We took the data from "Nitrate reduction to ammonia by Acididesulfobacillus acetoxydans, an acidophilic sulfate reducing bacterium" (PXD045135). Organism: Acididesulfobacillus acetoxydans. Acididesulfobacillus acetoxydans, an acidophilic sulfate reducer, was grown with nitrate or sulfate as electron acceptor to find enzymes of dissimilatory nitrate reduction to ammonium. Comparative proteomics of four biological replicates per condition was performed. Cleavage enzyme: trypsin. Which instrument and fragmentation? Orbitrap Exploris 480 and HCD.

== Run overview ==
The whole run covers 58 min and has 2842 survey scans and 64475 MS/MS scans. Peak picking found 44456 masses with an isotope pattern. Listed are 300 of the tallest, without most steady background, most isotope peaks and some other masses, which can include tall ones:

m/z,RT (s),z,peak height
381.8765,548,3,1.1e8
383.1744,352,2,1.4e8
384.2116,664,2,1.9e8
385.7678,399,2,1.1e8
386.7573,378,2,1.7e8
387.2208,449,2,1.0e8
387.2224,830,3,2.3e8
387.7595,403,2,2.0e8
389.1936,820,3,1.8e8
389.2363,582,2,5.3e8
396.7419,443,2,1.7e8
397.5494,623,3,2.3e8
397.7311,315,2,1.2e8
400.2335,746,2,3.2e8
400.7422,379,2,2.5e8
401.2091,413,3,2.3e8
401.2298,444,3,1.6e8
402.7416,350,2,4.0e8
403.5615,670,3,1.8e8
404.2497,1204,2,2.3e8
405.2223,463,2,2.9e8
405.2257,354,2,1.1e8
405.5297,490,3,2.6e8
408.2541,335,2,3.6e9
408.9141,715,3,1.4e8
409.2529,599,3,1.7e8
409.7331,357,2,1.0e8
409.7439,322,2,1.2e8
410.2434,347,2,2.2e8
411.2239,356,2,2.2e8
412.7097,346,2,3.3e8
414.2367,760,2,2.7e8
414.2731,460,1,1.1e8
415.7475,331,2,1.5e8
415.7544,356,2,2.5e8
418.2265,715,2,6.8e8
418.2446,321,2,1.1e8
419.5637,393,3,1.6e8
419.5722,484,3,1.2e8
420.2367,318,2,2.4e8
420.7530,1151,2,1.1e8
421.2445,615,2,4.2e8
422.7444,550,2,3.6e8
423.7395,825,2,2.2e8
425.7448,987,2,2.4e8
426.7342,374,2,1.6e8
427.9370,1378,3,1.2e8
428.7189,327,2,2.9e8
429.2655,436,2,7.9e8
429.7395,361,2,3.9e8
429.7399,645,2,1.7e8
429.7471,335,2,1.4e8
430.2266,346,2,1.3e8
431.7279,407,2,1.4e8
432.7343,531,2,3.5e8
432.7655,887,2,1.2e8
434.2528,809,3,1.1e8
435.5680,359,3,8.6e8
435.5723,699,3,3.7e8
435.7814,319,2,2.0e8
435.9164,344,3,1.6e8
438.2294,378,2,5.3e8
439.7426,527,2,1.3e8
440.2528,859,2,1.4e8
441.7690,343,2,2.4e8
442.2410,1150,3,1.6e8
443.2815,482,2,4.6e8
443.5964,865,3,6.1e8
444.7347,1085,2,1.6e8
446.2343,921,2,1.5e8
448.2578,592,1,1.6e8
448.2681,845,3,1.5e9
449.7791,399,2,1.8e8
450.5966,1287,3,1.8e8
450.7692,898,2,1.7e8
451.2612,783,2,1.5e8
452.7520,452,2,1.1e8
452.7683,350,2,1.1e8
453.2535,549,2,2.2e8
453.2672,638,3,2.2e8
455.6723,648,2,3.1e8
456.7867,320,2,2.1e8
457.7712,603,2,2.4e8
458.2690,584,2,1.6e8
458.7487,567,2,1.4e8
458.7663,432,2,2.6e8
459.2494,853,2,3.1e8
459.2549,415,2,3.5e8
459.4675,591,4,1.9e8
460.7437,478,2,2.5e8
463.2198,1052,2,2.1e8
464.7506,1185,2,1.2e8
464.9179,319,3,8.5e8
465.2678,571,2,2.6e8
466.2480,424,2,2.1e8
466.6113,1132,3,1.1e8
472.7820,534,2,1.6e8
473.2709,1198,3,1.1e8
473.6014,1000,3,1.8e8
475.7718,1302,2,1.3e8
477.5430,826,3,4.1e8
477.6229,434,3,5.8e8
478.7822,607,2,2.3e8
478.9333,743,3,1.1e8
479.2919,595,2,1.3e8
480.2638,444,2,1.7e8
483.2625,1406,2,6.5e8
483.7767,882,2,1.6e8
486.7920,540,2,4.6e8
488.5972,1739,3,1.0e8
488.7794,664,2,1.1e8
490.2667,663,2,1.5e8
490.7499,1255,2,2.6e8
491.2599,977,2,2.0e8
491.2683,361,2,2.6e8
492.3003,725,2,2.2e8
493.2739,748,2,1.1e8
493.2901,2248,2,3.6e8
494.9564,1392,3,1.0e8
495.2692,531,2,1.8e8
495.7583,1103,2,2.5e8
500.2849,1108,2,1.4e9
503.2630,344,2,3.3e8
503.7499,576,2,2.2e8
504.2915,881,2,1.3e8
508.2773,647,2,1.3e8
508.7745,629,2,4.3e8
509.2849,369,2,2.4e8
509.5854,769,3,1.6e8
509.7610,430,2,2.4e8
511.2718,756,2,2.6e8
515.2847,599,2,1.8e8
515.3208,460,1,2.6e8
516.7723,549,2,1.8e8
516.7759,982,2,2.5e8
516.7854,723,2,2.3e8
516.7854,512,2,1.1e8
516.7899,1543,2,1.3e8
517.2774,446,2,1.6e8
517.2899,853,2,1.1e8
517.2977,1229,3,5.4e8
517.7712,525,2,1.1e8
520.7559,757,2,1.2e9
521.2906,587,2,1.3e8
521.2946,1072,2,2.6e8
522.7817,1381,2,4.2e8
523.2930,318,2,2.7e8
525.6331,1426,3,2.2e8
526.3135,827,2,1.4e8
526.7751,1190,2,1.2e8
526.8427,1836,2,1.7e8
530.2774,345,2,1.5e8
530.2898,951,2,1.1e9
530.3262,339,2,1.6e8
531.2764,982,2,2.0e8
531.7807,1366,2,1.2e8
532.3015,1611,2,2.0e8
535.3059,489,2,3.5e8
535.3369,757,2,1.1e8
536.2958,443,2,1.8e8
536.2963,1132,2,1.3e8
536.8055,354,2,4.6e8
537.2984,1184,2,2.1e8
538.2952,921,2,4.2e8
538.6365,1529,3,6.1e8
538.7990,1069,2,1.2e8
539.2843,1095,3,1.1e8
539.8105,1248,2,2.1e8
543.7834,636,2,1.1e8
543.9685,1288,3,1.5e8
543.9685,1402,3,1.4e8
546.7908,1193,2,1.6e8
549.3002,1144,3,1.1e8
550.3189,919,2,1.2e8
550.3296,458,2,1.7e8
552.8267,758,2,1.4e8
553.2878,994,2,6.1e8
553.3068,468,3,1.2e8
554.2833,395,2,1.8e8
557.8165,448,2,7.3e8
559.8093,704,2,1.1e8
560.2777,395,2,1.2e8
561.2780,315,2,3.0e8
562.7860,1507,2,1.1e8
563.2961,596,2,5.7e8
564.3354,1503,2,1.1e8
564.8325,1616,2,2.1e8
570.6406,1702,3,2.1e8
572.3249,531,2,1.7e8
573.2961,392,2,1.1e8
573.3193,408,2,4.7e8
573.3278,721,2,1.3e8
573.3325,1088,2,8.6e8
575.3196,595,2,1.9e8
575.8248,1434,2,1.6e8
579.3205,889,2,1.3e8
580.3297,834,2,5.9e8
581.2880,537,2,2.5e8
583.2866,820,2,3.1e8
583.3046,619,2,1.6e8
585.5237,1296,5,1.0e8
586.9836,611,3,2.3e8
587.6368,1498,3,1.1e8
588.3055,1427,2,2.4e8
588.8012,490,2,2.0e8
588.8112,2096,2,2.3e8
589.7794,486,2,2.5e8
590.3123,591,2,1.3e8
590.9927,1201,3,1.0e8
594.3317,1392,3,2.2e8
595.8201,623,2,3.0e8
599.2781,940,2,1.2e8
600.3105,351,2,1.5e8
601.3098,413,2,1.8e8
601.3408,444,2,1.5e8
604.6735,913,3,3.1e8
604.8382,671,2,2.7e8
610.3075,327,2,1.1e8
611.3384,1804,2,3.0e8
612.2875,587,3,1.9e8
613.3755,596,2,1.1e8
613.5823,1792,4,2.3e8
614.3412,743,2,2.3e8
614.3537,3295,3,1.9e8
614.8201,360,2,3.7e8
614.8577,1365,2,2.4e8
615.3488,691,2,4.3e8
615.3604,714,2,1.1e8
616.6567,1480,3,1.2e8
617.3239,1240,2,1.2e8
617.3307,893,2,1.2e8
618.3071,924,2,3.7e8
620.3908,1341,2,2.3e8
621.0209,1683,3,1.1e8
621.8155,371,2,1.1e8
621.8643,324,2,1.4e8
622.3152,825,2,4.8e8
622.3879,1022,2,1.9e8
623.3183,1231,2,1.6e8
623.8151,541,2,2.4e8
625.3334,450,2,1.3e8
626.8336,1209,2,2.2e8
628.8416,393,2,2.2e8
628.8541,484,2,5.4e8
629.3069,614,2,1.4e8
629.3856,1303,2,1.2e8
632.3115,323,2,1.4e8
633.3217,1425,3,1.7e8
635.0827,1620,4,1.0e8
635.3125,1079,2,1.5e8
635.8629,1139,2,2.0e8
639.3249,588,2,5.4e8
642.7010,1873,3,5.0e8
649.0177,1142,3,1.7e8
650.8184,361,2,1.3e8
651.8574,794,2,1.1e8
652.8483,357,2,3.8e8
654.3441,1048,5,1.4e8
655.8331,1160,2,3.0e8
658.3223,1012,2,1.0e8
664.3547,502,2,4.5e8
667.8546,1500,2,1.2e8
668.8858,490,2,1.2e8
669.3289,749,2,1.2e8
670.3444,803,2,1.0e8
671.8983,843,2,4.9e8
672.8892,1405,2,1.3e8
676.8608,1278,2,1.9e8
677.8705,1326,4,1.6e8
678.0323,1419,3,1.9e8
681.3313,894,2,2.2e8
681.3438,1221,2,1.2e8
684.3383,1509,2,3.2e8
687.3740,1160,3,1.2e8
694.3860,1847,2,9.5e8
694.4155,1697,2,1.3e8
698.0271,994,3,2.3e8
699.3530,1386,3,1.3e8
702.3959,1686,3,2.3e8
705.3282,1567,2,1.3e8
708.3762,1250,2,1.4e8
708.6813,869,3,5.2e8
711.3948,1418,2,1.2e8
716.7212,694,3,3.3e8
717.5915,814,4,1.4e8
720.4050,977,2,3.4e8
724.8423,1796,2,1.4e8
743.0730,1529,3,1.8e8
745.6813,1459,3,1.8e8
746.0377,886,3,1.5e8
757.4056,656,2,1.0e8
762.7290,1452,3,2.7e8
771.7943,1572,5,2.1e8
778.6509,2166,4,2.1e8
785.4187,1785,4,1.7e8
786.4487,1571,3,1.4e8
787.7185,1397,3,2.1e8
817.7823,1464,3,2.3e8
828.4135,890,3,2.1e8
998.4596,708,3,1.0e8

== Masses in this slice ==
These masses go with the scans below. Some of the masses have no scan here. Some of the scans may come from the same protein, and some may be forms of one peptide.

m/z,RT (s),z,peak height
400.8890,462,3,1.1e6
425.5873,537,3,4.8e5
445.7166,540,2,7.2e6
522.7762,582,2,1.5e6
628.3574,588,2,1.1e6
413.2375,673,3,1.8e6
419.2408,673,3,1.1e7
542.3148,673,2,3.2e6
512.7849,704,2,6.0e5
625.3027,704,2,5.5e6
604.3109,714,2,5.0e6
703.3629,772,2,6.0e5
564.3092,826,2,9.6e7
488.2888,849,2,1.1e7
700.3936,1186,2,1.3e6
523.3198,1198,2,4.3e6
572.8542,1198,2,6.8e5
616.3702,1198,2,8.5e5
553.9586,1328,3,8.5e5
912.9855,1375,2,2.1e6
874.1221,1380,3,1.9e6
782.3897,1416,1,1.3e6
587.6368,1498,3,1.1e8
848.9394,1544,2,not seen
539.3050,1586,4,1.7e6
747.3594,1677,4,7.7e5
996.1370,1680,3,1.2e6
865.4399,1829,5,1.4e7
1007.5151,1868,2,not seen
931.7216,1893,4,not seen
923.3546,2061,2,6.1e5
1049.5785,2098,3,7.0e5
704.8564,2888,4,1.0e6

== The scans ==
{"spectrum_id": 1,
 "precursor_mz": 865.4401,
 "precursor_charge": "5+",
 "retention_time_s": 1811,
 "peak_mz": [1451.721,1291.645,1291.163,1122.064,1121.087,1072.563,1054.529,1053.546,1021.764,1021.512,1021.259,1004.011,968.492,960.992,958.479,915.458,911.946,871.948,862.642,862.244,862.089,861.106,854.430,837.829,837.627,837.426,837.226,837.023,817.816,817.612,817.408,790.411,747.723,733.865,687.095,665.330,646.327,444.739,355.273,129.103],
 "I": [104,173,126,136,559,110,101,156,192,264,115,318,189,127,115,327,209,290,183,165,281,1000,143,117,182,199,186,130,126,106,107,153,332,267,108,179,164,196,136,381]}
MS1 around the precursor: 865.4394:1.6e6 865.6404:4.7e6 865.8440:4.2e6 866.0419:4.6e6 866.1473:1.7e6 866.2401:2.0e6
Putative peptide: AAVNEQTYKDFLAKYPSYQVALDQLHNTPENRVTEGGR (prob. 0.90)
Protein: Bacterial extracellular solute-binding protein (DEACI_1310, A0A8S0XVX2)
Matched peaks:
861.106  y23 3+
915.458  b24 3+
1004.011  y18 2+
871.948  b15 2+
733.865  y13 2+
911.946  y16 2+
837.426  y36 5+ iso2
444.739  y8 2+
968.492  y17 2+
837.226  y36 5+ iso1
837.627  y36 5+ iso3
665.330  y12 2+
646.327  internal PSYQVA
1053.546  y19 2+
790.411  b14 2+
854.430  y15 2+
837.023  y36 5+
1291.163  y23 2+
1451.721  b13

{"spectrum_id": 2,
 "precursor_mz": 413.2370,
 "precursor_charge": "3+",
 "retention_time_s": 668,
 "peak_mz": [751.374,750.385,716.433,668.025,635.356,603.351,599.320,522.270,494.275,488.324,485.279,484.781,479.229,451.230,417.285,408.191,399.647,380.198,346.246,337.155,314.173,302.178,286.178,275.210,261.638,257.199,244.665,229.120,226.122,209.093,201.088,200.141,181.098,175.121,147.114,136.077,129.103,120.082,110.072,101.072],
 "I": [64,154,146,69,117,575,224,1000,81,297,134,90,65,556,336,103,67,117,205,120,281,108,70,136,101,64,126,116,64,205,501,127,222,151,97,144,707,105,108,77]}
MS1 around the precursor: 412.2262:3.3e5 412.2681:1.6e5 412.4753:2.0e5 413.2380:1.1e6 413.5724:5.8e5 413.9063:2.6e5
Putative peptide: AT(-18.01)PQAALDAAAKK (prob. 0.75)
Protein: Bacterial extracellular solute-binding protein (DEACI_1310, A0A8S0XVX2), if the peptide is right
Matched peaks:
522.270  b6
129.103  y1-H2O
603.351  y6
451.230  b5
417.285  y4
488.324  y5
181.098  internal T(-18.01)P
346.246  y3
750.385  b8
716.433  y7
275.210  y2
485.279  y10-NH3 2+
200.141  internal AK
244.665  y5 2+
635.356  b7
380.198  b4
229.120  internal LD
302.178  y6 2+
147.114  y1
484.781  y10-H2O 2+
494.275  a6
101.072  imm. Q
257.199  y2-H2O
226.122  internal PQ

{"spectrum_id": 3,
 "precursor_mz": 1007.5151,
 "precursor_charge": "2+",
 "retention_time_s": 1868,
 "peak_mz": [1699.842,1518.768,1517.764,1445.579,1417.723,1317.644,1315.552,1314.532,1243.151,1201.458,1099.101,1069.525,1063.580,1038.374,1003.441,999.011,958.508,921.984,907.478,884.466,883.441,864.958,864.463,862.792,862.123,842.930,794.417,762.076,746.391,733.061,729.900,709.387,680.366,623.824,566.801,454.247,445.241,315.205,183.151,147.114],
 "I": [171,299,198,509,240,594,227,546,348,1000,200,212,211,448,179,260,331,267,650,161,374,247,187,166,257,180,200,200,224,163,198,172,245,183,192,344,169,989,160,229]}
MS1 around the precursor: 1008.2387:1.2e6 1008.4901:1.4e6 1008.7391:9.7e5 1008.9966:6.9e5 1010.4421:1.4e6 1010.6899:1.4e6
Putative peptide: TAGGPITVTFWHSMGGVPAK (prob. 0.90)
Protein: Bacterial extracellular solute-binding protein (DEACI_1310, A0A8S0XVX2)
Matched peaks:
315.205  y3
1317.644  y12
883.441  y9
1518.768  y14 iso1
999.011  parent-NH3 2+
864.958  y16 2+ iso1
147.114  y1
746.391  y8
1069.525  y10
1517.764  y14
864.463  y16 2+
1699.842  b17
884.466  y17-NH3 2+

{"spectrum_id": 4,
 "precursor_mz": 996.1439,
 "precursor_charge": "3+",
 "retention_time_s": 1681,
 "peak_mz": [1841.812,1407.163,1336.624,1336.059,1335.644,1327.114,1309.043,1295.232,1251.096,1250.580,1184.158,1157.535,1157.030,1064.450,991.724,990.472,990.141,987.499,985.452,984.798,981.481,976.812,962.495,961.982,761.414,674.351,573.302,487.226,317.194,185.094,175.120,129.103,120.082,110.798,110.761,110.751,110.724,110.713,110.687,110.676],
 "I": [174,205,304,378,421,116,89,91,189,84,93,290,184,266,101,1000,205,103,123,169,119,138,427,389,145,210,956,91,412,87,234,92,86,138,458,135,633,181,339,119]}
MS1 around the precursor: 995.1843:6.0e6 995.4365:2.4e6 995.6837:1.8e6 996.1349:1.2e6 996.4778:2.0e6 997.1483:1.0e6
Putative peptide: NTRDGGFSNDIHANVQDVRTDIEDAAR (prob. 0.60)
Protein: Phage shock protein, PspC, N-terminal (DEACI_0503, A0A8S0WWH1), if the peptide is right
Matched peaks:
990.472  parent-NH3 3+
573.302  y10 2+
317.194  y3
961.982  y17 2+
1157.535  b21 2+ iso1
1064.450  b10
175.120  y1
674.351  y6
990.141  parent-H2O 3+
1157.030  b21 2+
1841.812  b17
1327.114  b24-NH3 2+
487.226  b4
120.082  imm. F
1250.580  y23 2+

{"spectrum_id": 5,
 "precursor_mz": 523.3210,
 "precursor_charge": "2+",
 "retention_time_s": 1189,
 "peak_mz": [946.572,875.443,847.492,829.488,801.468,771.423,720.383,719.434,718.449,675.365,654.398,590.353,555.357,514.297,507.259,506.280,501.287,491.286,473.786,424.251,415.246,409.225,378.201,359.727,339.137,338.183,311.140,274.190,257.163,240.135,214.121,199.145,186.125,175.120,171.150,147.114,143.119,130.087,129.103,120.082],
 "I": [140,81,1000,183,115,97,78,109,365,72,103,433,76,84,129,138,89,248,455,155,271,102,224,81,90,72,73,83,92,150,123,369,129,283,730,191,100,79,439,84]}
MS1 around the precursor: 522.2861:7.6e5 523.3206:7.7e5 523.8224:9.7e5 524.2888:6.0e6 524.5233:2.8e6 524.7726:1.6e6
Putative peptide: VVEKVLSSGK (prob. 0.99)
Protein: Chaperonin GroEL (groEL, A0A8S0XW11)
Matched peaks:
847.492  y8
171.150  a2
473.786  y9 2+
129.103  y1-H2O
590.353  y6
199.145  b2
718.449  y7
415.246  y8-H2O 2+
491.286  y5
378.201  y4
147.114  y1
829.488  y8-H2O
424.251  y8 2+
946.572  y9
186.125  y2-H2O
359.727  y7 2+
130.087  y1-NH3
555.357  b5

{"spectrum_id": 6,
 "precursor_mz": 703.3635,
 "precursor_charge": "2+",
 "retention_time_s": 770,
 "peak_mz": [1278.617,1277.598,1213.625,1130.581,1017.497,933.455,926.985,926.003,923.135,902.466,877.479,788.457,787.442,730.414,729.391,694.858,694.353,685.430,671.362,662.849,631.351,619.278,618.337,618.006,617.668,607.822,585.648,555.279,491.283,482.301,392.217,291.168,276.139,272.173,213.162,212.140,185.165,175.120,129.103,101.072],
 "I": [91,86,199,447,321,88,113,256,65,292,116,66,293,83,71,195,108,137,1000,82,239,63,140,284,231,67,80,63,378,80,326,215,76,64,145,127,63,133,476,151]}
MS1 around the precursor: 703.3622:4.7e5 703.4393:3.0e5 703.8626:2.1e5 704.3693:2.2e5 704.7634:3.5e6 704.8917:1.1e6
Putative peptide: KM(+15.99)IDDGVATNLGR (prob. 0.99)
Protein: Bacterial extracellular solute-binding protein (DEACI_1310, A0A8S0XVX2)
Matched peaks:
671.362  parent-CH4SO 2+
1130.581  y11
1017.497  y10
787.442  y8
902.466  y9
631.351  y6
1213.625  y12-CH4SO
694.858  parent-NH3 2+
175.120  y1
212.140  b2-CH4SO
694.353  parent-H2O 2+
1277.598  y12
730.414  y7
276.139  b2
619.278  b5
555.279  b5-CH4SO

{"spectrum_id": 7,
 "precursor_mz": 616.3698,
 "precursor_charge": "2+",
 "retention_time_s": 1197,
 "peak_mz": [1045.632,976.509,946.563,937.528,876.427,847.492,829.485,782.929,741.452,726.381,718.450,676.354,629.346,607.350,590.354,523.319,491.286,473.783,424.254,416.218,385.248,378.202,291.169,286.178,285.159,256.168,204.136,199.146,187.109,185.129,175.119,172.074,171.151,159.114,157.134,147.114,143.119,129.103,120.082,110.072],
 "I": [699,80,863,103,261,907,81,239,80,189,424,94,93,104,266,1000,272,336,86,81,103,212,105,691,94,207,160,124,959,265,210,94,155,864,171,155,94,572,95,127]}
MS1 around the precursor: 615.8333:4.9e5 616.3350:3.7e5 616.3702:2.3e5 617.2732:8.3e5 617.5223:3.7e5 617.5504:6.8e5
Relative to scan 5, this peptide measures about 186.10 Da heavier. The two peak together, so the shorter may have broken off the longer in the ion source. Shared peaks include scan 5's y4, y5, y6, y7, y8, y8 2+, y9 and y9 2+. Shifted by that mass: scan 5's b2 to 385.248 (b4 here), b5 to 741.452 (b7 here).
Putative peptide: SVVVEKVLSSGK (prob. 0.99)
Protein: Chaperonin GroEL (groEL, A0A8S0XW11)
Matched peaks:
523.319  y10 2+
187.109  b2
847.492  y8
159.114  a2
946.563  y9
1045.632  y10
286.178  b3
129.103  y1-H2O
718.450  y7
473.783  y9 2+
491.286  y5
590.354  y6
378.202  y4
204.136  y2
171.151  internal VV-CO
147.114  y1
199.146  internal VV
291.169  y3
385.248  b4
424.254  y8 2+
829.485  y8-H2O
741.452  b7

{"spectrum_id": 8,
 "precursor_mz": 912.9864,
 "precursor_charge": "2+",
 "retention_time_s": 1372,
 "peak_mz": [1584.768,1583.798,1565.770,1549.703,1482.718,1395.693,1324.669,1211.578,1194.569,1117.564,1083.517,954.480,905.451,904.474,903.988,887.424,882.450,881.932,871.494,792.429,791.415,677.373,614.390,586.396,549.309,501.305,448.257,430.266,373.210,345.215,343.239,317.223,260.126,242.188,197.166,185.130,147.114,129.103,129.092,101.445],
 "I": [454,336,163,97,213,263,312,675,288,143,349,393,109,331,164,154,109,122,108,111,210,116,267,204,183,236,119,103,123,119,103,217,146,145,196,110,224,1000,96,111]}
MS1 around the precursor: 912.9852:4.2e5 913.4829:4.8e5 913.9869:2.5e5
Putative peptide: KITSAIQEYNQTMGIK (prob. 0.99)
Protein: Bacterial extracellular solute-binding protein (DEACI_1310, A0A8S0XVX2)
Matched peaks:
129.103  y1-H2O
1211.578  y10
954.480  y8
1083.517  y9
1583.798  y14
904.474  parent-NH3 2+
1324.669  y11
1194.569  y10-NH3
614.390  b6
1395.693  y12
501.305  b5
147.114  y1
317.223  y3
1482.718  y13
791.415  y7
586.396  a6
549.309  y5
903.988  parent-H2O 2+
1565.770  b14
260.126  internal TSA
242.188  b2
373.210  internal ITSA
448.257  y4
677.373  y6
185.130  internal AI
871.494  b8
430.266  b4
343.239  b3

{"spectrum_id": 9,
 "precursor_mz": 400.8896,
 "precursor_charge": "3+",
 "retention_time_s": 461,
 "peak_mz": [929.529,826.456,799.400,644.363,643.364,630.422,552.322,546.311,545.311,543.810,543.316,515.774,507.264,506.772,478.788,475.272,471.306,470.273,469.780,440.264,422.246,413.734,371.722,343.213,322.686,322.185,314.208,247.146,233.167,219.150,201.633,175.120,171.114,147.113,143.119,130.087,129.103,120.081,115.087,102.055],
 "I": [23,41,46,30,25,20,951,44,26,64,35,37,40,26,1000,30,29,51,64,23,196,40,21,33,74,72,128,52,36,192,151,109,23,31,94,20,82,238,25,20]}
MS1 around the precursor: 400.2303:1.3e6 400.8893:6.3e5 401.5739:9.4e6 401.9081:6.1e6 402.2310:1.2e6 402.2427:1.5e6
Putative peptide: GLEIDRDARR (prob. 0.85)
Protein: Stage 0 sporulation protein A homolog (DEACI_0904, A0A8S0WEL8)
Matched peaks:
201.633  y3 2+
175.120  y1
143.119  a2
799.400  b7
507.264  y8-NH3 2+
515.774  y8 2+
506.772  y8-H2O 2+
171.114  b2
102.055  imm. E

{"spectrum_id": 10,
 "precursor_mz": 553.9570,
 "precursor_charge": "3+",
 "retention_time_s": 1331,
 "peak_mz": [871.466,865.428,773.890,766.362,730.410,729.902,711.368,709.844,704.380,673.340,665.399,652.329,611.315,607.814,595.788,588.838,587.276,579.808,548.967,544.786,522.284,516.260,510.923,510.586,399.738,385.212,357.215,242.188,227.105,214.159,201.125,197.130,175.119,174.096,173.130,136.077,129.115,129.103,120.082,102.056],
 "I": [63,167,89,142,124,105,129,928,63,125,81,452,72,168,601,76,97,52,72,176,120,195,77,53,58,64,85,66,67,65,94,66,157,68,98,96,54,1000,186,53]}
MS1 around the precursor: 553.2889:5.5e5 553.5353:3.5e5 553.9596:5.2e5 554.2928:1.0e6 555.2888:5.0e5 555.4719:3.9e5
Putative peptide: LKDLPEEMFPRER (prob. 0.99)
Protein: RadC-like JAB domain protein (DEACI_0061, A0A8S0W632)
Matched peaks:
709.844  y11 2+
595.788  y9 2+
652.329  y10 2+
516.260  y12 3+
120.082  imm. F
175.119  y1
587.276  y9-NH3 2+
773.890  y12 2+
357.215  b3
227.105  internal PE
242.188  b2
704.380  y5
129.115  imm. R
102.056  imm. E

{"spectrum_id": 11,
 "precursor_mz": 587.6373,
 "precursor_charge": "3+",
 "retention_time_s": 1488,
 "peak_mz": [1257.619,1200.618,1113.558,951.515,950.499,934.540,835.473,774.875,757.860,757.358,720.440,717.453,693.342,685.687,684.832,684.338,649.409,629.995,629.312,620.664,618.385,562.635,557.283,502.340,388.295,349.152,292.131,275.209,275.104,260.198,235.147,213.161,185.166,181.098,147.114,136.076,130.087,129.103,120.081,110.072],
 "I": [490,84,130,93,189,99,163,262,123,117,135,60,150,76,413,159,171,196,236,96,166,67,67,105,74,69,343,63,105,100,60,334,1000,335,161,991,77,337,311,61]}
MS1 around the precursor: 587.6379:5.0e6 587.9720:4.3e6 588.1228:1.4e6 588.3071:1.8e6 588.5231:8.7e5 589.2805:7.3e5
Putative peptide: LVYQGSYDDAFNKLK (prob. 0.99)
Protein: Bacterial extracellular solute-binding protein (DEACI_1310, A0A8S0XVX2)
Matched peaks:
185.166  a2
136.076  imm. Y
1257.619  y11
684.832  y12-NH3 2+
292.131  internal YQ
129.103  y1-H2O
213.161  b2
120.081  imm. F
774.875  y13 2+
629.312  y11 2+
950.499  y8
649.409  y5
835.473  y7
147.114  y1
684.338  y12-H2O 2+
693.342  y12 2+
720.440  y6
1113.558  y9
502.340  y4
260.198  y2
130.087  y1-NH3
388.295  y3
349.152  internal YQG
557.283  y9 2+

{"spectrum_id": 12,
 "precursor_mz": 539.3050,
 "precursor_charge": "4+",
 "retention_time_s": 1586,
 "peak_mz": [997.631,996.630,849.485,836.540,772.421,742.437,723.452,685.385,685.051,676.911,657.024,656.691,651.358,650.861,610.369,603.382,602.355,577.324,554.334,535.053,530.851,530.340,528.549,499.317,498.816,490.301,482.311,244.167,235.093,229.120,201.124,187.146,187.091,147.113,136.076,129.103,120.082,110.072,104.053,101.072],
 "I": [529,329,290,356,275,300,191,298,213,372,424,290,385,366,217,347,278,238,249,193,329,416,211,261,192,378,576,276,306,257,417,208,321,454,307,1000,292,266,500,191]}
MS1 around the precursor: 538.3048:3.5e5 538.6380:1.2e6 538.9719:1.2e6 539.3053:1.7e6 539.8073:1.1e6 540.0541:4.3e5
Putative peptide: T(-18.01)LTSLIDKFNATHKDIQVK (prob. 0.15) or TLT(-18.01)SLIDKFNATHKDIQVK (prob. 0.15) or TLTS(-18.01)LIDKFNATHKDIQVK (prob. 0.10)
Same sequence; the site is what is uncertain.
Protein: Bacterial extracellular solute-binding protein (DEACI_1310, A0A8S0XVX2), if the peptide is right
Matched peaks for the leading candidate:
129.103  y1-H2O
147.113  y1
651.358  y11 2+ iso1
650.861  y11 2+
120.082  imm. F
602.355  y5
244.167  y4 2+
772.421  y13 2+
110.072  imm. H
577.324  y10 2+
535.053  parent-NH3 4+
101.072  imm. Q

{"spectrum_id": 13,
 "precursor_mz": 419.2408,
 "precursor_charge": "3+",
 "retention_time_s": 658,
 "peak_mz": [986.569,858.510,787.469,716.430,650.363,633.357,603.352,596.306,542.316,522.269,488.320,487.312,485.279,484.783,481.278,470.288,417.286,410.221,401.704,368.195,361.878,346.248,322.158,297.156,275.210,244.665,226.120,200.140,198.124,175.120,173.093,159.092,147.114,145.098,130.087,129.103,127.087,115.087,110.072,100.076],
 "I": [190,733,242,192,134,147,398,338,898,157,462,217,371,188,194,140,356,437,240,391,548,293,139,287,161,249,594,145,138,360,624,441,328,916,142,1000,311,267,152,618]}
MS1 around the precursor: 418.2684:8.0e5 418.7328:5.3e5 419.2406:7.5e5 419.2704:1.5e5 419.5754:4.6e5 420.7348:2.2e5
Putative peptide: ATPQAALDAAAKK (prob. 0.99)
Protein: Bacterial extracellular solute-binding protein (DEACI_1310, A0A8S0XVX2)
Matched peaks:
129.103  y1-H2O
145.098  a2
542.316  y11 2+
858.510  y9
173.093  b2
226.120  internal PQ
361.878  y11 3+
488.320  y5
603.352  y6
368.195  internal PQAA
485.279  y10-NH3 2+
417.286  y4
596.306  internal PQAALD
147.114  y1
346.248  y3
297.156  internal PQA
244.665  y5 2+
787.469  y8
481.278  internal PQAAL
716.430  y7
986.569  y10
484.783  y10-H2O 2+
275.210  y2
522.269  b6-H2O
200.140  internal AK
130.087  y1-NH3
198.124  internal PQ-CO

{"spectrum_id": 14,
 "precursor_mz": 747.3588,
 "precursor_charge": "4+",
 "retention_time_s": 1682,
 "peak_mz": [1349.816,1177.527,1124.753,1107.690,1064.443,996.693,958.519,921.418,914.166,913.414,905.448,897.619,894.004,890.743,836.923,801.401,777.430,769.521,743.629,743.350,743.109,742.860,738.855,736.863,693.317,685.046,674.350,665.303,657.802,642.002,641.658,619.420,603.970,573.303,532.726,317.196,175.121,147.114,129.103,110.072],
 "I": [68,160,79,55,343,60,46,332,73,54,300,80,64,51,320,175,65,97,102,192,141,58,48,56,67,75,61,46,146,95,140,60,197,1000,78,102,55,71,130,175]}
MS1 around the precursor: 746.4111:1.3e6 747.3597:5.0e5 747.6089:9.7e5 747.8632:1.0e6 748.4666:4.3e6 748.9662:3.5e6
Putative peptide: NTRDGGFSNDIHANVQDVRTDIEDAAR (prob. 0.90)
Protein: Phage shock protein, PspC, N-terminal (DEACI_0503, A0A8S0WWH1)
Matched peaks:
573.303  y10 2+
1064.443  b10
921.418  b17 2+
836.923  y15 2+
905.448  y16 2+
603.970  y16 3+
801.401  y14 2+
110.072  imm. H
1177.527  b11
657.802  b12 2+
743.109  parent-NH3 4+
641.658  y17 3+
317.196  y3
532.726  b10 2+
693.317  b13 2+
674.350  y6
742.860  parent-H2O 4+
175.121  y1
890.743  b24 3+

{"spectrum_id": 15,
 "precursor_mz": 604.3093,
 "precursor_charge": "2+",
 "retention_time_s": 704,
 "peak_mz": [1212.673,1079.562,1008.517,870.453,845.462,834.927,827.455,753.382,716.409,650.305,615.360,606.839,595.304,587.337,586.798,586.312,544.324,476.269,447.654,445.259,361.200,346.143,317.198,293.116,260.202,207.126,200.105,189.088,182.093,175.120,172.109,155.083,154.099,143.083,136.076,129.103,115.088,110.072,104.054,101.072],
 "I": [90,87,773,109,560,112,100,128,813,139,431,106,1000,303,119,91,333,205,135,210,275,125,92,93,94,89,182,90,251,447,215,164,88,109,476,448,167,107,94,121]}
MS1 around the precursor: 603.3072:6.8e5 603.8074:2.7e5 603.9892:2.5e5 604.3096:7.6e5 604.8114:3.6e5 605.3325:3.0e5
Putative peptide: QAYETAVQAAR (prob. 0.99)
Protein: Activator of (R)-2-hydroxyglutaryl-CoA dehydratase (DEACI_1597, A0A8S0WN79)
Matched peaks:
595.304  parent-H2O 2+
716.409  y7
1008.517  y9
845.462  y8
136.076  imm. Y
175.120  y1
615.360  y6
544.324  y5
182.093  b2-H2O
172.109  a2
445.259  y4
200.105  b2
115.088  internal AA-CO
346.143  b3-NH3
101.072  a1
143.083  internal AA
827.455  y8-H2O
293.116  internal YE
317.198  y3
1079.562  y10

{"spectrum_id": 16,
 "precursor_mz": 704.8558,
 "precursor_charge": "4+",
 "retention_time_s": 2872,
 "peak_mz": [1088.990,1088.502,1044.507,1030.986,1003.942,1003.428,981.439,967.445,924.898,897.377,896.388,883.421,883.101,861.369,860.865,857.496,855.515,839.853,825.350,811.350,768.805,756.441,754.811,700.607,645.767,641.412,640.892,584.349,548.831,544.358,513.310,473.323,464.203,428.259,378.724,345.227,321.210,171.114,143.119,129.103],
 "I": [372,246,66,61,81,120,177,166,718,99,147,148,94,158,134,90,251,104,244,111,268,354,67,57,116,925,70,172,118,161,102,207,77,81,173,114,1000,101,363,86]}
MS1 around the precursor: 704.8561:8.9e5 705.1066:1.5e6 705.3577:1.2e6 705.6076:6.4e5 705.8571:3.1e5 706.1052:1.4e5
Putative peptide: GIGFNAVTEAYEDMIAAGIVDPAKVAR and a calcium ion in place of two protons (+37.947 Da), position not fixed by the fragments (prob. 0.40)
Protein: Chaperonin GroEL (groEL, A0A8S0XW11), if the peptide is right
Matched peaks:
321.210  y6 2+
641.412  y6
143.119  a2
756.441  y7
855.515  y8
473.323  y4
378.724  y7 2+
584.349  y12 2+
544.358  y5
548.831  y11 2+
345.227  y3
513.310  y10 2+
171.114  b2
428.259  y8 2+
640.892  y13 2+

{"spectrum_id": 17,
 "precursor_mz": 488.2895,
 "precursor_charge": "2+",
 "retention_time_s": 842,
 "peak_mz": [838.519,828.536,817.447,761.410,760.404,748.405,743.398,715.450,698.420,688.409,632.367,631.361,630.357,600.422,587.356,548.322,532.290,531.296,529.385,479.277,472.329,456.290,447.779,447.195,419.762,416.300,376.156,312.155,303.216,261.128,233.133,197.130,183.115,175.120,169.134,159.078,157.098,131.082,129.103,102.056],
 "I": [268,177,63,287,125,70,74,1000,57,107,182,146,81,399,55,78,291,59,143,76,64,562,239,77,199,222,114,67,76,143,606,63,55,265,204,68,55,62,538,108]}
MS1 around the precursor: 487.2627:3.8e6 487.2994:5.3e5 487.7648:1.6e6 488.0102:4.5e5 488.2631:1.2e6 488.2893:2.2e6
Putative peptide: M(+15.99)LDAILKR (prob. 0.99)
Protein: Nitroreductase family (DEACI_1603, A0A8S0X4P0)
Matched peaks:
715.450  y6
233.133  a2
456.290  parent-CH4SO 2+
600.422  y5
175.120  y1
416.300  y3
828.536  y7
261.128  b2
529.385  y4
376.156  b3
447.195  b4
303.216  y2
312.155  b3-CH4SO
197.130  b2-CH4SO
698.420  y6-NH3

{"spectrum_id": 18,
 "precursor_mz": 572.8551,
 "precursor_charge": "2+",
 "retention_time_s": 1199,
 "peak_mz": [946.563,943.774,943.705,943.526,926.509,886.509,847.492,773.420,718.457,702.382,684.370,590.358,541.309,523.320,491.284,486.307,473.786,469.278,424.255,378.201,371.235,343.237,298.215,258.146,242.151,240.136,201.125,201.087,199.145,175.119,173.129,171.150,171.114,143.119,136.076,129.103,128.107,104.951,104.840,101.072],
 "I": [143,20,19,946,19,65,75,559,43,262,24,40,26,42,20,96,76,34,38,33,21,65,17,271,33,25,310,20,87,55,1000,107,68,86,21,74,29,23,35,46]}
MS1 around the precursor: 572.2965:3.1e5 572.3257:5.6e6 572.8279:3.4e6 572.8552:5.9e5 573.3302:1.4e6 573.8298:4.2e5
Compared with scan 7, this peptide measures about 87.03 Da lighter. The two peak together, so the shorter may have broken off the longer in the ion source. Recurring here: scan 7's y5, y6, y7, y8, y8 2+, y9, y9 2+ and y10 2+. Shifted by that mass: that scan's b3 to 199.145 (b2 here), b4 to 298.215 (b3 here).
Putative peptide: VVVEKVLSSGK (prob. 0.90)
Protein: Chaperonin GroEL (groEL, A0A8S0XW11)
Matched peaks:
946.563  y9
171.150  a2
199.145  b2
473.786  y9 2+
847.492  y8
129.103  y1-H2O
718.457  y7
523.320  y10 2+
590.358  y6
424.255  y8 2+
378.201  y4
491.284  y5
298.215  b3

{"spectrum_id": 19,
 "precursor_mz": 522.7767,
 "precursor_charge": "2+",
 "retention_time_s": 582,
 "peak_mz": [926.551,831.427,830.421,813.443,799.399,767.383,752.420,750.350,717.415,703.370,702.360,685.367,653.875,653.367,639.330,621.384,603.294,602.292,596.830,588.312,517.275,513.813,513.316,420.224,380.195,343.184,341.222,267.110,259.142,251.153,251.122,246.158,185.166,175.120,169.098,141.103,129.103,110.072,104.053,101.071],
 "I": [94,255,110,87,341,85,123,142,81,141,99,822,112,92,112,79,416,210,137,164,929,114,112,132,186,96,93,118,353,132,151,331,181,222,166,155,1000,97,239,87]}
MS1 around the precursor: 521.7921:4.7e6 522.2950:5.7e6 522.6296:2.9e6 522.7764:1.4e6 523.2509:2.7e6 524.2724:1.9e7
Putative peptide: GLEIDRDAR (prob. 0.85)
Protein: Stage 0 sporulation protein A homolog (DEACI_0904, A0A8S0WEL8)
Matched peaks:
259.142  y4 2+
799.399  b7
246.158  y2
175.120  y1
Likely interfering peptide: MKLHELKPAPGSTR (3+, m/z 522.29): y4 420.224, y5 517.275, y6 588.312, b5 639.330, y7 685.367, b6 752.420, y9 926.551

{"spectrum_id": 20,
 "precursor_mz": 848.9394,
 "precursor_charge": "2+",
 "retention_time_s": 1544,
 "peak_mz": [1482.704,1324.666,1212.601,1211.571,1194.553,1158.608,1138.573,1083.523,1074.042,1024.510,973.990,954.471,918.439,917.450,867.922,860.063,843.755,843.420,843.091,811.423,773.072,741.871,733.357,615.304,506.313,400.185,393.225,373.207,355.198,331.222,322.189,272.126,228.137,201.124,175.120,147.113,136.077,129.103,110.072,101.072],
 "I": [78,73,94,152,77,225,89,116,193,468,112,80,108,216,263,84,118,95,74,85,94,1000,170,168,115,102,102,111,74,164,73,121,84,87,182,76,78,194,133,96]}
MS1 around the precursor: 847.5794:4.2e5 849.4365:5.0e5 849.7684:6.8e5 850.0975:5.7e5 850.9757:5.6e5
Against scan 8, this peptide measures about 128.09 Da lighter. Recurring here: that scan's y1, y8, y9, y10, y11 and y13. Shifted by that mass: scan 8's b5 to 373.207 (b4 here).
Putative peptide: ITSAIQEYNQTMGIK (prob. 0.90)
Protein: Bacterial extracellular solute-binding protein (DEACI_1310, A0A8S0XVX2)
Matched peaks:
741.871  y13 2+
129.103  y1-H2O
733.357  y13-NH3 2+
1211.571  y10
1083.523  y9
373.207  b4
101.072  imm. Q
954.471  y8
136.077  imm. Y
1482.704  y13
1194.553  y10-NH3
147.113  y1
355.198  b4-H2O
1324.666  y11

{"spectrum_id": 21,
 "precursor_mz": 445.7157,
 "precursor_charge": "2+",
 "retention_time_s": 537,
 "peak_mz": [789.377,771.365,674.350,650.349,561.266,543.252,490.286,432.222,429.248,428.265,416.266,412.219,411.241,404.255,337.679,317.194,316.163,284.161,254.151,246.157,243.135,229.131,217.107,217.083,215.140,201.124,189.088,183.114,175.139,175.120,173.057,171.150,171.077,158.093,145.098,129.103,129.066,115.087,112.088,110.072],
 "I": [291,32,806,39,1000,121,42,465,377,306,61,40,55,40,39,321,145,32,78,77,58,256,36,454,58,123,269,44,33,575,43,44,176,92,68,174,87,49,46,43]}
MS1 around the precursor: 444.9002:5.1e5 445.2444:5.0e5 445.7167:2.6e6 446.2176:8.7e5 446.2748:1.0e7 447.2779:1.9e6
Relative to scan 14, the neutral mass is about 2095.99 Da lighter. Recurring here: scan 14's y1, y3 and y6.
Putative peptide: TDIEDAAR (prob. 0.99)
Protein: Phage shock protein, PspC, N-terminal (DEACI_0503, A0A8S0WWH1)
Matched peaks:
561.266  y5
674.350  y6
175.120  y1
432.222  y4
217.083  b2
317.194  y3
789.377  y7
189.088  a2
229.131  y2-NH3
543.252  y5-H2O
158.093  y1-NH3
246.157  y2
215.140  internal IE-CO
243.135  internal IE
112.088  imm. R-NH3
337.679  y6 2+
771.365  y7-H2O

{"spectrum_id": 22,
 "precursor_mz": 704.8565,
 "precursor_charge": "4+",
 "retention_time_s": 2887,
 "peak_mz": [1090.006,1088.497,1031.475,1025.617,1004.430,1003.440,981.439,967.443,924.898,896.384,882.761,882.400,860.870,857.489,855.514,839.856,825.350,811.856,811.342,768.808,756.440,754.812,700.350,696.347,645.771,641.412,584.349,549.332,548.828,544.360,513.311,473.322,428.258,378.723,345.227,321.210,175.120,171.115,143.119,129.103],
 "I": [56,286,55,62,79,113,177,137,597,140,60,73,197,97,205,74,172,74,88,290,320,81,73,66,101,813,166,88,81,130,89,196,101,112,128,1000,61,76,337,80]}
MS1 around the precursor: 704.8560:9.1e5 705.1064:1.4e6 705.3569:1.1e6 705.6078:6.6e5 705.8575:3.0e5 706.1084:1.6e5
Putative peptide: GIGFNAVTEAYEDMIAAGIVDPAKVAR and a potassium ion in place of a proton (+37.956 Da), position not fixed by the fragments (prob. 0.40)
Protein: Chaperonin GroEL (groEL, A0A8S0XW11), if the peptide is right
Matched peaks:
321.210  y6 2+
641.412  y6
143.119  a2
756.440  y7
855.514  y8
473.322  y4
584.349  y12 2+
544.360  y5
345.227  y3
378.723  y7 2+
428.258  y8 2+
513.311  y10 2+
549.332  y11 2+ iso1
548.828  y11 2+
171.115  b2
700.350  parent-H2O 4+
1025.617  y10
175.120  y1
882.761  y25 3+

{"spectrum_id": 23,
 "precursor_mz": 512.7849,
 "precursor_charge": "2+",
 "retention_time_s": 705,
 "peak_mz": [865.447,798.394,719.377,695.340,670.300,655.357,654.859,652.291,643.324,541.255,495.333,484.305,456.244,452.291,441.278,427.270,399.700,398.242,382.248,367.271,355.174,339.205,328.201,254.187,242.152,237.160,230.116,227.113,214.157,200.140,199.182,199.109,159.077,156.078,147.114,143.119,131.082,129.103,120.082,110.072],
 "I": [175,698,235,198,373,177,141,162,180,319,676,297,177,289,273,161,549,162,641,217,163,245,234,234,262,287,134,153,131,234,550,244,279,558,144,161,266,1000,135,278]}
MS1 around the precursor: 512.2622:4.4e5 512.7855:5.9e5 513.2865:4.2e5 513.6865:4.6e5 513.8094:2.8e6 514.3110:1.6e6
Putative peptide: IIKEWGAAH (prob. 0.99)
Protein: Deoxyribose-phosphate aldolase (deoC, A0A8S0WXD7)
Matched peaks:
798.394  y7
156.078  y1
199.182  a2
399.700  y7 2+
670.300  y6
541.255  y5
110.072  imm. H
456.244  y8 2+
355.174  y4
652.291  y6-H2O
227.113  y2

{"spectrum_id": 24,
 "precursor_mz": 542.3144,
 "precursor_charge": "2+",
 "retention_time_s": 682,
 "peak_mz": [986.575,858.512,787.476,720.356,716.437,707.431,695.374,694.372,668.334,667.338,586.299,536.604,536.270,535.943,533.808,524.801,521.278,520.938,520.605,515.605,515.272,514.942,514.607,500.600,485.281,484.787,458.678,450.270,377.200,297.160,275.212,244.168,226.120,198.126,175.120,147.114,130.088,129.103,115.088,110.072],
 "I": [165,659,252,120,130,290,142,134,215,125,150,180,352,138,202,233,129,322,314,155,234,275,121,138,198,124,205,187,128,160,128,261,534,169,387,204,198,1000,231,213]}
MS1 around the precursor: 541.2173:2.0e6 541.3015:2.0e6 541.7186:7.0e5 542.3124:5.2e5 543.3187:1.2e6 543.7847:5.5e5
Compared with scan 13, the neutral mass is about 172.09 Da lighter. The two peak together, so the shorter may have broken off the longer in the ion source. Recurring here: scan 13's y1, y2, y7, y8, y9 and y10.
Putative peptide: PQAALDAAAKK (prob. 0.99)
Protein: Bacterial extracellular solute-binding protein (DEACI_1310, A0A8S0XVX2)
Matched peaks:
129.103  y1-H2O
858.512  y9
226.120  b2
787.476  y8
147.114  y1
533.808  parent-NH3 2+
130.088  y1-NH3
485.281  y10-NH3 2+
198.126  a2
986.575  y10
297.160  b3
716.437  y7
275.212  y2
667.338  b7
484.787  y10-H2O 2+

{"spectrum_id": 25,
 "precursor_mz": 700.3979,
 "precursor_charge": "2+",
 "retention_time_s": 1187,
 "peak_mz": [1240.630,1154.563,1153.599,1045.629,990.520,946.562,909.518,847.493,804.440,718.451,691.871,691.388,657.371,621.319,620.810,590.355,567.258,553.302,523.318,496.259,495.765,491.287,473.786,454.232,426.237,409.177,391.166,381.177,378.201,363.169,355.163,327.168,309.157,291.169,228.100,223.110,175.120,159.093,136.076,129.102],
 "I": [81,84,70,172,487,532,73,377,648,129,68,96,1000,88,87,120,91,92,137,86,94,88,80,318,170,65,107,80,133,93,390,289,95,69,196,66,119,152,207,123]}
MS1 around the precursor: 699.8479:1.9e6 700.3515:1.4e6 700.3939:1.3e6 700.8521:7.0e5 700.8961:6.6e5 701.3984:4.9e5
Compared with scan 7, the neutral mass is about 168.06 Da heavier. The peaks in common include that scan's y5, y6, y7, y8, y9, y9 2+, y10 and y10 2+. Moved by the same mass: scan 7's b2 to 355.163 (b4 here), b3 to 454.232 (b5 here), b4 to 553.302 (b6 here), b7 to 909.518 (b9 here).
Putative peptide: (-18.01)-EGSVVVEKVLSSGK (prob. 0.70)
Protein: Chaperonin GroEL (groEL, A0A8S0XW11), if the peptide is right
Matched peaks:
946.562  y9
355.163  b4
847.493  y8
454.232  b5
327.168  a4
228.100  a3
1045.629  y10
426.237  a5
523.318  y10 2+
378.201  y4
718.451  y7
129.102  y1-H2O
590.355  y6
691.388  parent-H2O 2+
553.302  b6
491.287  y5
473.786  y9 2+
909.518  b9
291.169  y3

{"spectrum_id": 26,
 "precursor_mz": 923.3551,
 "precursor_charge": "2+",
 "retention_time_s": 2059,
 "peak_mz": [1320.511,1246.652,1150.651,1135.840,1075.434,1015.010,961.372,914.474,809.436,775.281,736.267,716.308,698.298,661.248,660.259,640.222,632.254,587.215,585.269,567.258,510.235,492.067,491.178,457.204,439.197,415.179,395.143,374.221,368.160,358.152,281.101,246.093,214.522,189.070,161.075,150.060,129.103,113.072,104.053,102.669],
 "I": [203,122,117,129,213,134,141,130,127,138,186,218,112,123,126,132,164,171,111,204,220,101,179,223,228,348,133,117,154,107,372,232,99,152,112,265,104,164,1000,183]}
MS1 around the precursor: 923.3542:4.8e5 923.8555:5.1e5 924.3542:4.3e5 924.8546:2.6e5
Putative peptide: EAAGGAAGMGGMGGMGGMGGMM (prob. 0.90)
Protein: Chaperonin GroEL (groEL, A0A8S0XW11)
Matched peaks:
104.053  imm. M
281.101  y2
150.060  y1
246.093  internal GMG
439.197  b6-H2O
457.204  b6
510.235  b7-H2O
716.308  b9
1075.434  b14
567.258  b8-H2O
1320.511  b17
368.160  b5-H2O
189.070  internal GM
961.372  b12
395.143  y4
640.222  y7
161.075  internal GM-CO
698.298  b9-H2O
585.269  b8

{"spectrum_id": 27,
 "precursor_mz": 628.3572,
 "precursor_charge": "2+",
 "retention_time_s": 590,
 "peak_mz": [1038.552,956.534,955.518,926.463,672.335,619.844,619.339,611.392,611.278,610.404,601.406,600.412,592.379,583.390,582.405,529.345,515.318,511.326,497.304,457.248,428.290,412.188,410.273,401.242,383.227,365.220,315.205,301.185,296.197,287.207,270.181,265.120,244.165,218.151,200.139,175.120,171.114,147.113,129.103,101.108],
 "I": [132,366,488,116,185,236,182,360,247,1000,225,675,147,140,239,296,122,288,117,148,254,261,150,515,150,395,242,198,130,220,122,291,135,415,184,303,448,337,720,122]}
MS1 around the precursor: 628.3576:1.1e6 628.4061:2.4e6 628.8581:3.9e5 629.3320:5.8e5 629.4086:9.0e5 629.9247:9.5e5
Putative peptide: KATPQAALDAAAK (prob. 0.60)
Protein: Bacterial extracellular solute-binding protein (DEACI_1310, A0A8S0XVX2), if the peptide is right
Matched peaks:
129.103  y1-H2O
955.518  y10
218.151  y2
147.113  y1
619.844  parent-NH3 2+
301.185  b3
200.139  b2
619.339  parent-H2O 2+
457.248  y5-H2O
1038.552  b11
101.108  a1

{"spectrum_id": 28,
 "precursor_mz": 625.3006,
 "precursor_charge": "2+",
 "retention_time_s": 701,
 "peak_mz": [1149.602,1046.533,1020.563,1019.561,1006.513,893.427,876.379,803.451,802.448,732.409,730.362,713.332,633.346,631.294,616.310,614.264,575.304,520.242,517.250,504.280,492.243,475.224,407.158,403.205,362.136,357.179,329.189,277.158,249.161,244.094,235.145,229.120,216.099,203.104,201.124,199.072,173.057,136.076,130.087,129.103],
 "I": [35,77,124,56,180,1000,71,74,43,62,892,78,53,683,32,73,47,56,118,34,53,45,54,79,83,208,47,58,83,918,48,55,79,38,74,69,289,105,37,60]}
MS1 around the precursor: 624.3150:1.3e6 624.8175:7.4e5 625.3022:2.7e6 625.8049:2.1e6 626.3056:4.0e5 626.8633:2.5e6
Putative peptide: DGALYVNNGNGR (prob. 0.99)
Protein: Bacterial extracellular solute-binding protein (DEACI_1310, A0A8S0XVX2)
Matched peaks:
893.427  y8
244.094  b3
730.362  y7
631.294  y6
173.057  b2
357.179  b4
1006.513  y9
517.250  y5
136.076  imm. Y
249.161  internal LY-CO
216.099  a3
403.205  y4
713.332  y7-NH3
614.264  y6-NH3
277.158  internal LY
520.242  b5

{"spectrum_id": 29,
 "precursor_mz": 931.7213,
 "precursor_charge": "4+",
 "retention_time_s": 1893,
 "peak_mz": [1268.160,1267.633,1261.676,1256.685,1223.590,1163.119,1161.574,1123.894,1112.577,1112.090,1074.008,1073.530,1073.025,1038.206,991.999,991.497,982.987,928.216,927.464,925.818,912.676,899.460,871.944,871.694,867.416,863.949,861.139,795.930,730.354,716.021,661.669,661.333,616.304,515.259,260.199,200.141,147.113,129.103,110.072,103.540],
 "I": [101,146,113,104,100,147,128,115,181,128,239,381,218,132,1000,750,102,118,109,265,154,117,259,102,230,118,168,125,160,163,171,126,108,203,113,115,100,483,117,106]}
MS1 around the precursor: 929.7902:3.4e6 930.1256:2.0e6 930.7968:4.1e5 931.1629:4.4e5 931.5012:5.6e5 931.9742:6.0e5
Relative to scan 1, the neutral mass is about 599.31 Da lighter. Recurring here: scan 1's b15 2+. Moved by the same mass, divided by the ion's charge: scan 1's y23 2+ to 991.497 (y17 2+ here), y23 3+ to 661.333 (y17 3+ here).
Putative peptide: AAVNEQTYKDFLAKYPSYQVALDQLHNTPENR (prob. 0.90)
Protein: Bacterial extracellular solute-binding protein (DEACI_1310, A0A8S0XVX2)
Matched peaks:
991.999  y17 2+ iso1
991.497  y17 2+
1073.530  y18 2+ iso1
871.944  b15 2+
867.416  y7
1073.025  y18 2+
515.259  y4
661.669  y17 3+ iso1
730.354  y6
1161.574  y29 3+
661.333  y17 3+
899.460  y15 2+
110.072  imm. H
927.464  parent-NH3 4+
616.304  y5
982.987  y17-NH3 2+
1223.590  y10

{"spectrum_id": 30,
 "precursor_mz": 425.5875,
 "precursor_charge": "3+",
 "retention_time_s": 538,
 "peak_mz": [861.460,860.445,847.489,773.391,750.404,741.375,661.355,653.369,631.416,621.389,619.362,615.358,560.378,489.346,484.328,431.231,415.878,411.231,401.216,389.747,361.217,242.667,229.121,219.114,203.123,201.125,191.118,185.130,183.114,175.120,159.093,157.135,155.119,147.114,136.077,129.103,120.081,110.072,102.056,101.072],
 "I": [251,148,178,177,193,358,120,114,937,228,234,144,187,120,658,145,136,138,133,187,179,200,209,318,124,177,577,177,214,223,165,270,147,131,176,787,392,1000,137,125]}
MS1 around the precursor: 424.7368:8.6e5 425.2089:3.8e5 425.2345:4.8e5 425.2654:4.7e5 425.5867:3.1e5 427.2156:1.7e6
Putative peptide: unidentified

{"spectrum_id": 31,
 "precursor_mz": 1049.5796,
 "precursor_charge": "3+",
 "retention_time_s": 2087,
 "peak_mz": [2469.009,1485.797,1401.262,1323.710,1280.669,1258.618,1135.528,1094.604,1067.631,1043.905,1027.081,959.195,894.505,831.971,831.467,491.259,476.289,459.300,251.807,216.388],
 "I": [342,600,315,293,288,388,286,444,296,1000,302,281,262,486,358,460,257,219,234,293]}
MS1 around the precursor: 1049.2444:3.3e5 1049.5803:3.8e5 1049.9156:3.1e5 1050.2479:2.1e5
Putative peptide: unassigned

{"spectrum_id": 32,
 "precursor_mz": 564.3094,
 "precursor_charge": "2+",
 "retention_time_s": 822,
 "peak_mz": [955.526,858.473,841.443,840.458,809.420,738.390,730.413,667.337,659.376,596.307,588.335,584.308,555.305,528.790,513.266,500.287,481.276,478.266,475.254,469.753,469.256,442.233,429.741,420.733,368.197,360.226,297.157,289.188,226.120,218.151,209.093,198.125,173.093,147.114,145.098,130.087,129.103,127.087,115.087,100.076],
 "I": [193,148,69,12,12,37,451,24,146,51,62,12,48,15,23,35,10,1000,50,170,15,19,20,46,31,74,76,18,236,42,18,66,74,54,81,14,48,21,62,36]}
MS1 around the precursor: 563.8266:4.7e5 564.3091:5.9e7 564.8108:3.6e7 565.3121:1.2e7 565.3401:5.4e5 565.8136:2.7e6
Relative to scan 13, the neutral mass is about 128.10 Da lighter. The peaks in common include scan 13's b2 and y1. Moved by the same mass: scan 13's y3 to 218.151 (y2 here), y4 to 289.188 (y3 here), y5 to 360.226 (y4 here), y6 to 475.254 (y5 here), y7 to 588.335 (y6 here).
Putative peptide: ATPQAALDAAAK (prob. 0.99)
Protein: Bacterial extracellular solute-binding protein (DEACI_1310, A0A8S0XVX2)
Matched peaks:
478.266  y10 2+
730.413  y8
226.120  internal PQ
955.526  y10
469.753  y10-NH3 2+
858.473  y9
659.376  y7
145.098  a2
297.157  internal PQA
173.093  b2
360.226  y4
841.443  y9-NH3
198.125  internal PQ-CO
588.335  y6
147.114  y1
596.307  internal PQAALD
475.254  y5
129.103  y1-H2O
555.305  parent-H2O 2+
420.733  y9-H2O 2+
218.151  y2
368.197  internal PQAA
429.741  y9 2+
289.188  y3
528.790  y11 2+
130.087  y1-NH3
840.458  y9-H2O
481.276  internal PQAAL

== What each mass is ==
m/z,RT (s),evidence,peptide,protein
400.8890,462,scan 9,GLEIDRDARR,Stage 0 sporulation protein A homolog (A0A8S0WEL8)
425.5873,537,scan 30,unlabelled,-
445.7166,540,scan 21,TDIEDAAR,"Phage shock protein, PspC, N-terminal (A0A8S0WWH1)"
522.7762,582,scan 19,GLEIDRDAR,Stage 0 sporulation protein A homolog (A0A8S0WEL8)
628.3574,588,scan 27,KATPQAALDAAAK (uncertain),"Bacterial extracellular solute-binding protein (A0A8S0XVX2), if the peptide is right"
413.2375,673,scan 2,AT(-18.01)PQAALDAAAKK (uncertain),"Bacterial extracellular solute-binding protein (A0A8S0XVX2), if the peptide is right"
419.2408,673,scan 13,ATPQAALDAAAKK,Bacterial extracellular solute-binding protein (A0A8S0XVX2)
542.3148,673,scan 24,PQAALDAAAKK,Bacterial extracellular solute-binding protein (A0A8S0XVX2)
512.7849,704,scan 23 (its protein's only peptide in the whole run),IIKEWGAAH,deoC (rests on one peptide)
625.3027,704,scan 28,DGALYVNNGNGR,Bacterial extracellular solute-binding protein (A0A8S0XVX2)
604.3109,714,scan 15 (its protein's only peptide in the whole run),QAYETAVQAAR,Activator of (R)-2-hydroxyglutaryl-CoA dehydratase (A0A8S0WN79) (rests on one peptide)
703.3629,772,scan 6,KM(+15.99)IDDGVATNLGR,Bacterial extracellular solute-binding protein (A0A8S0XVX2)
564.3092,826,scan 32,ATPQAALDAAAK,Bacterial extracellular solute-binding protein (A0A8S0XVX2)
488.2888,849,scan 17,M(+15.99)LDAILKR,Nitroreductase family (A0A8S0X4P0)
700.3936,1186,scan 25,(-18.01)-EGSVVVEKVLSSGK (uncertain),"groEL, if the peptide is right"
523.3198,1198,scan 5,VVEKVLSSGK,groEL
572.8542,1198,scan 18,VVVEKVLSSGK,groEL
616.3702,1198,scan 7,SVVVEKVLSSGK,groEL
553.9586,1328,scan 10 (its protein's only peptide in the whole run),LKDLPEEMFPRER,RadC-like JAB domain protein (A0A8S0W632) (rests on one peptide)
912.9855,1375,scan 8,KITSAIQEYNQTMGIK,Bacterial extracellular solute-binding protein (A0A8S0XVX2)
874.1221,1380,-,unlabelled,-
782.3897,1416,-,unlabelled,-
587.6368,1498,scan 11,LVYQGSYDDAFNKLK,Bacterial extracellular solute-binding protein (A0A8S0XVX2)
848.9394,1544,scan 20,ITSAIQEYNQTMGIK,Bacterial extracellular solute-binding protein (A0A8S0XVX2)
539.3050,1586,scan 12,T(-18.01)LTSLIDKFNATHKDIQVK (only a guess),"Bacterial extracellular solute-binding protein (A0A8S0XVX2), if the peptide is right"
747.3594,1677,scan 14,NTRDGGFSNDIHANVQDVRTDIEDAAR,"Phage shock protein, PspC, N-terminal (A0A8S0WWH1)"
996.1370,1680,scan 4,NTRDGGFSNDIHANVQDVRTDIEDAAR (uncertain),"Phage shock protein, PspC, N-terminal (A0A8S0WWH1), if the peptide is right"
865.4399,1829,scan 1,AAVNEQTYKDFLAKYPSYQVALDQLHNTPENRVTEGGR,Bacterial extracellular solute-binding protein (A0A8S0XVX2)
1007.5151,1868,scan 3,TAGGPITVTFWHSMGGVPAK,Bacterial extracellular solute-binding protein (A0A8S0XVX2)
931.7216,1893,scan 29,AAVNEQTYKDFLAKYPSYQVALDQLHNTPENR,Bacterial extracellular solute-binding protein (A0A8S0XVX2)
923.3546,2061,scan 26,EAAGGAAGMGGMGGMGGMGGMM,groEL
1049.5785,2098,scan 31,unlabelled,-
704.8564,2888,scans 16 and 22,GIGFNAVTEAYEDMIAAGIVDPAKVAR with a calcium ion in place of two protons (+37.947 Da) (unlocalised) (only a guess),"groEL, if the peptide is right"

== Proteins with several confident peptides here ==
- Scans 1, 3, 6, 8, 11, 13, 20, 24, 28, 29 and 32: 11 peptides of Bacterial extracellular solute-binding protein (DEACI_1310, A0A8S0XVX2). These scans cover residues 34-53, 73-87, 215-226, 249-261, 363-400 and 423-450 of its 450 residues. Scans 2, 12 and 27 may belong here too.
- Scans 5, 7, 18 and 26: 4 peptides of Chaperonin GroEL (groEL, A0A8S0XW11). These scans cover residues 460-471 and 525-546 of its 546 residues. Scans 16, 22 and 25 may belong here too.
- Scans 9 and 19: 2 peptides of Stage 0 sporulation protein A homolog (DEACI_0904, A0A8S0WEL8). These scans cover residues 140-149 of its 232 residues.
- Scans 14 and 21: 2 peptides of Phage shock protein, PspC, N-terminal (DEACI_0503, A0A8S0WWH1). These scans cover residues 73-99 of its 159 residues. Scan 4 may belong here too.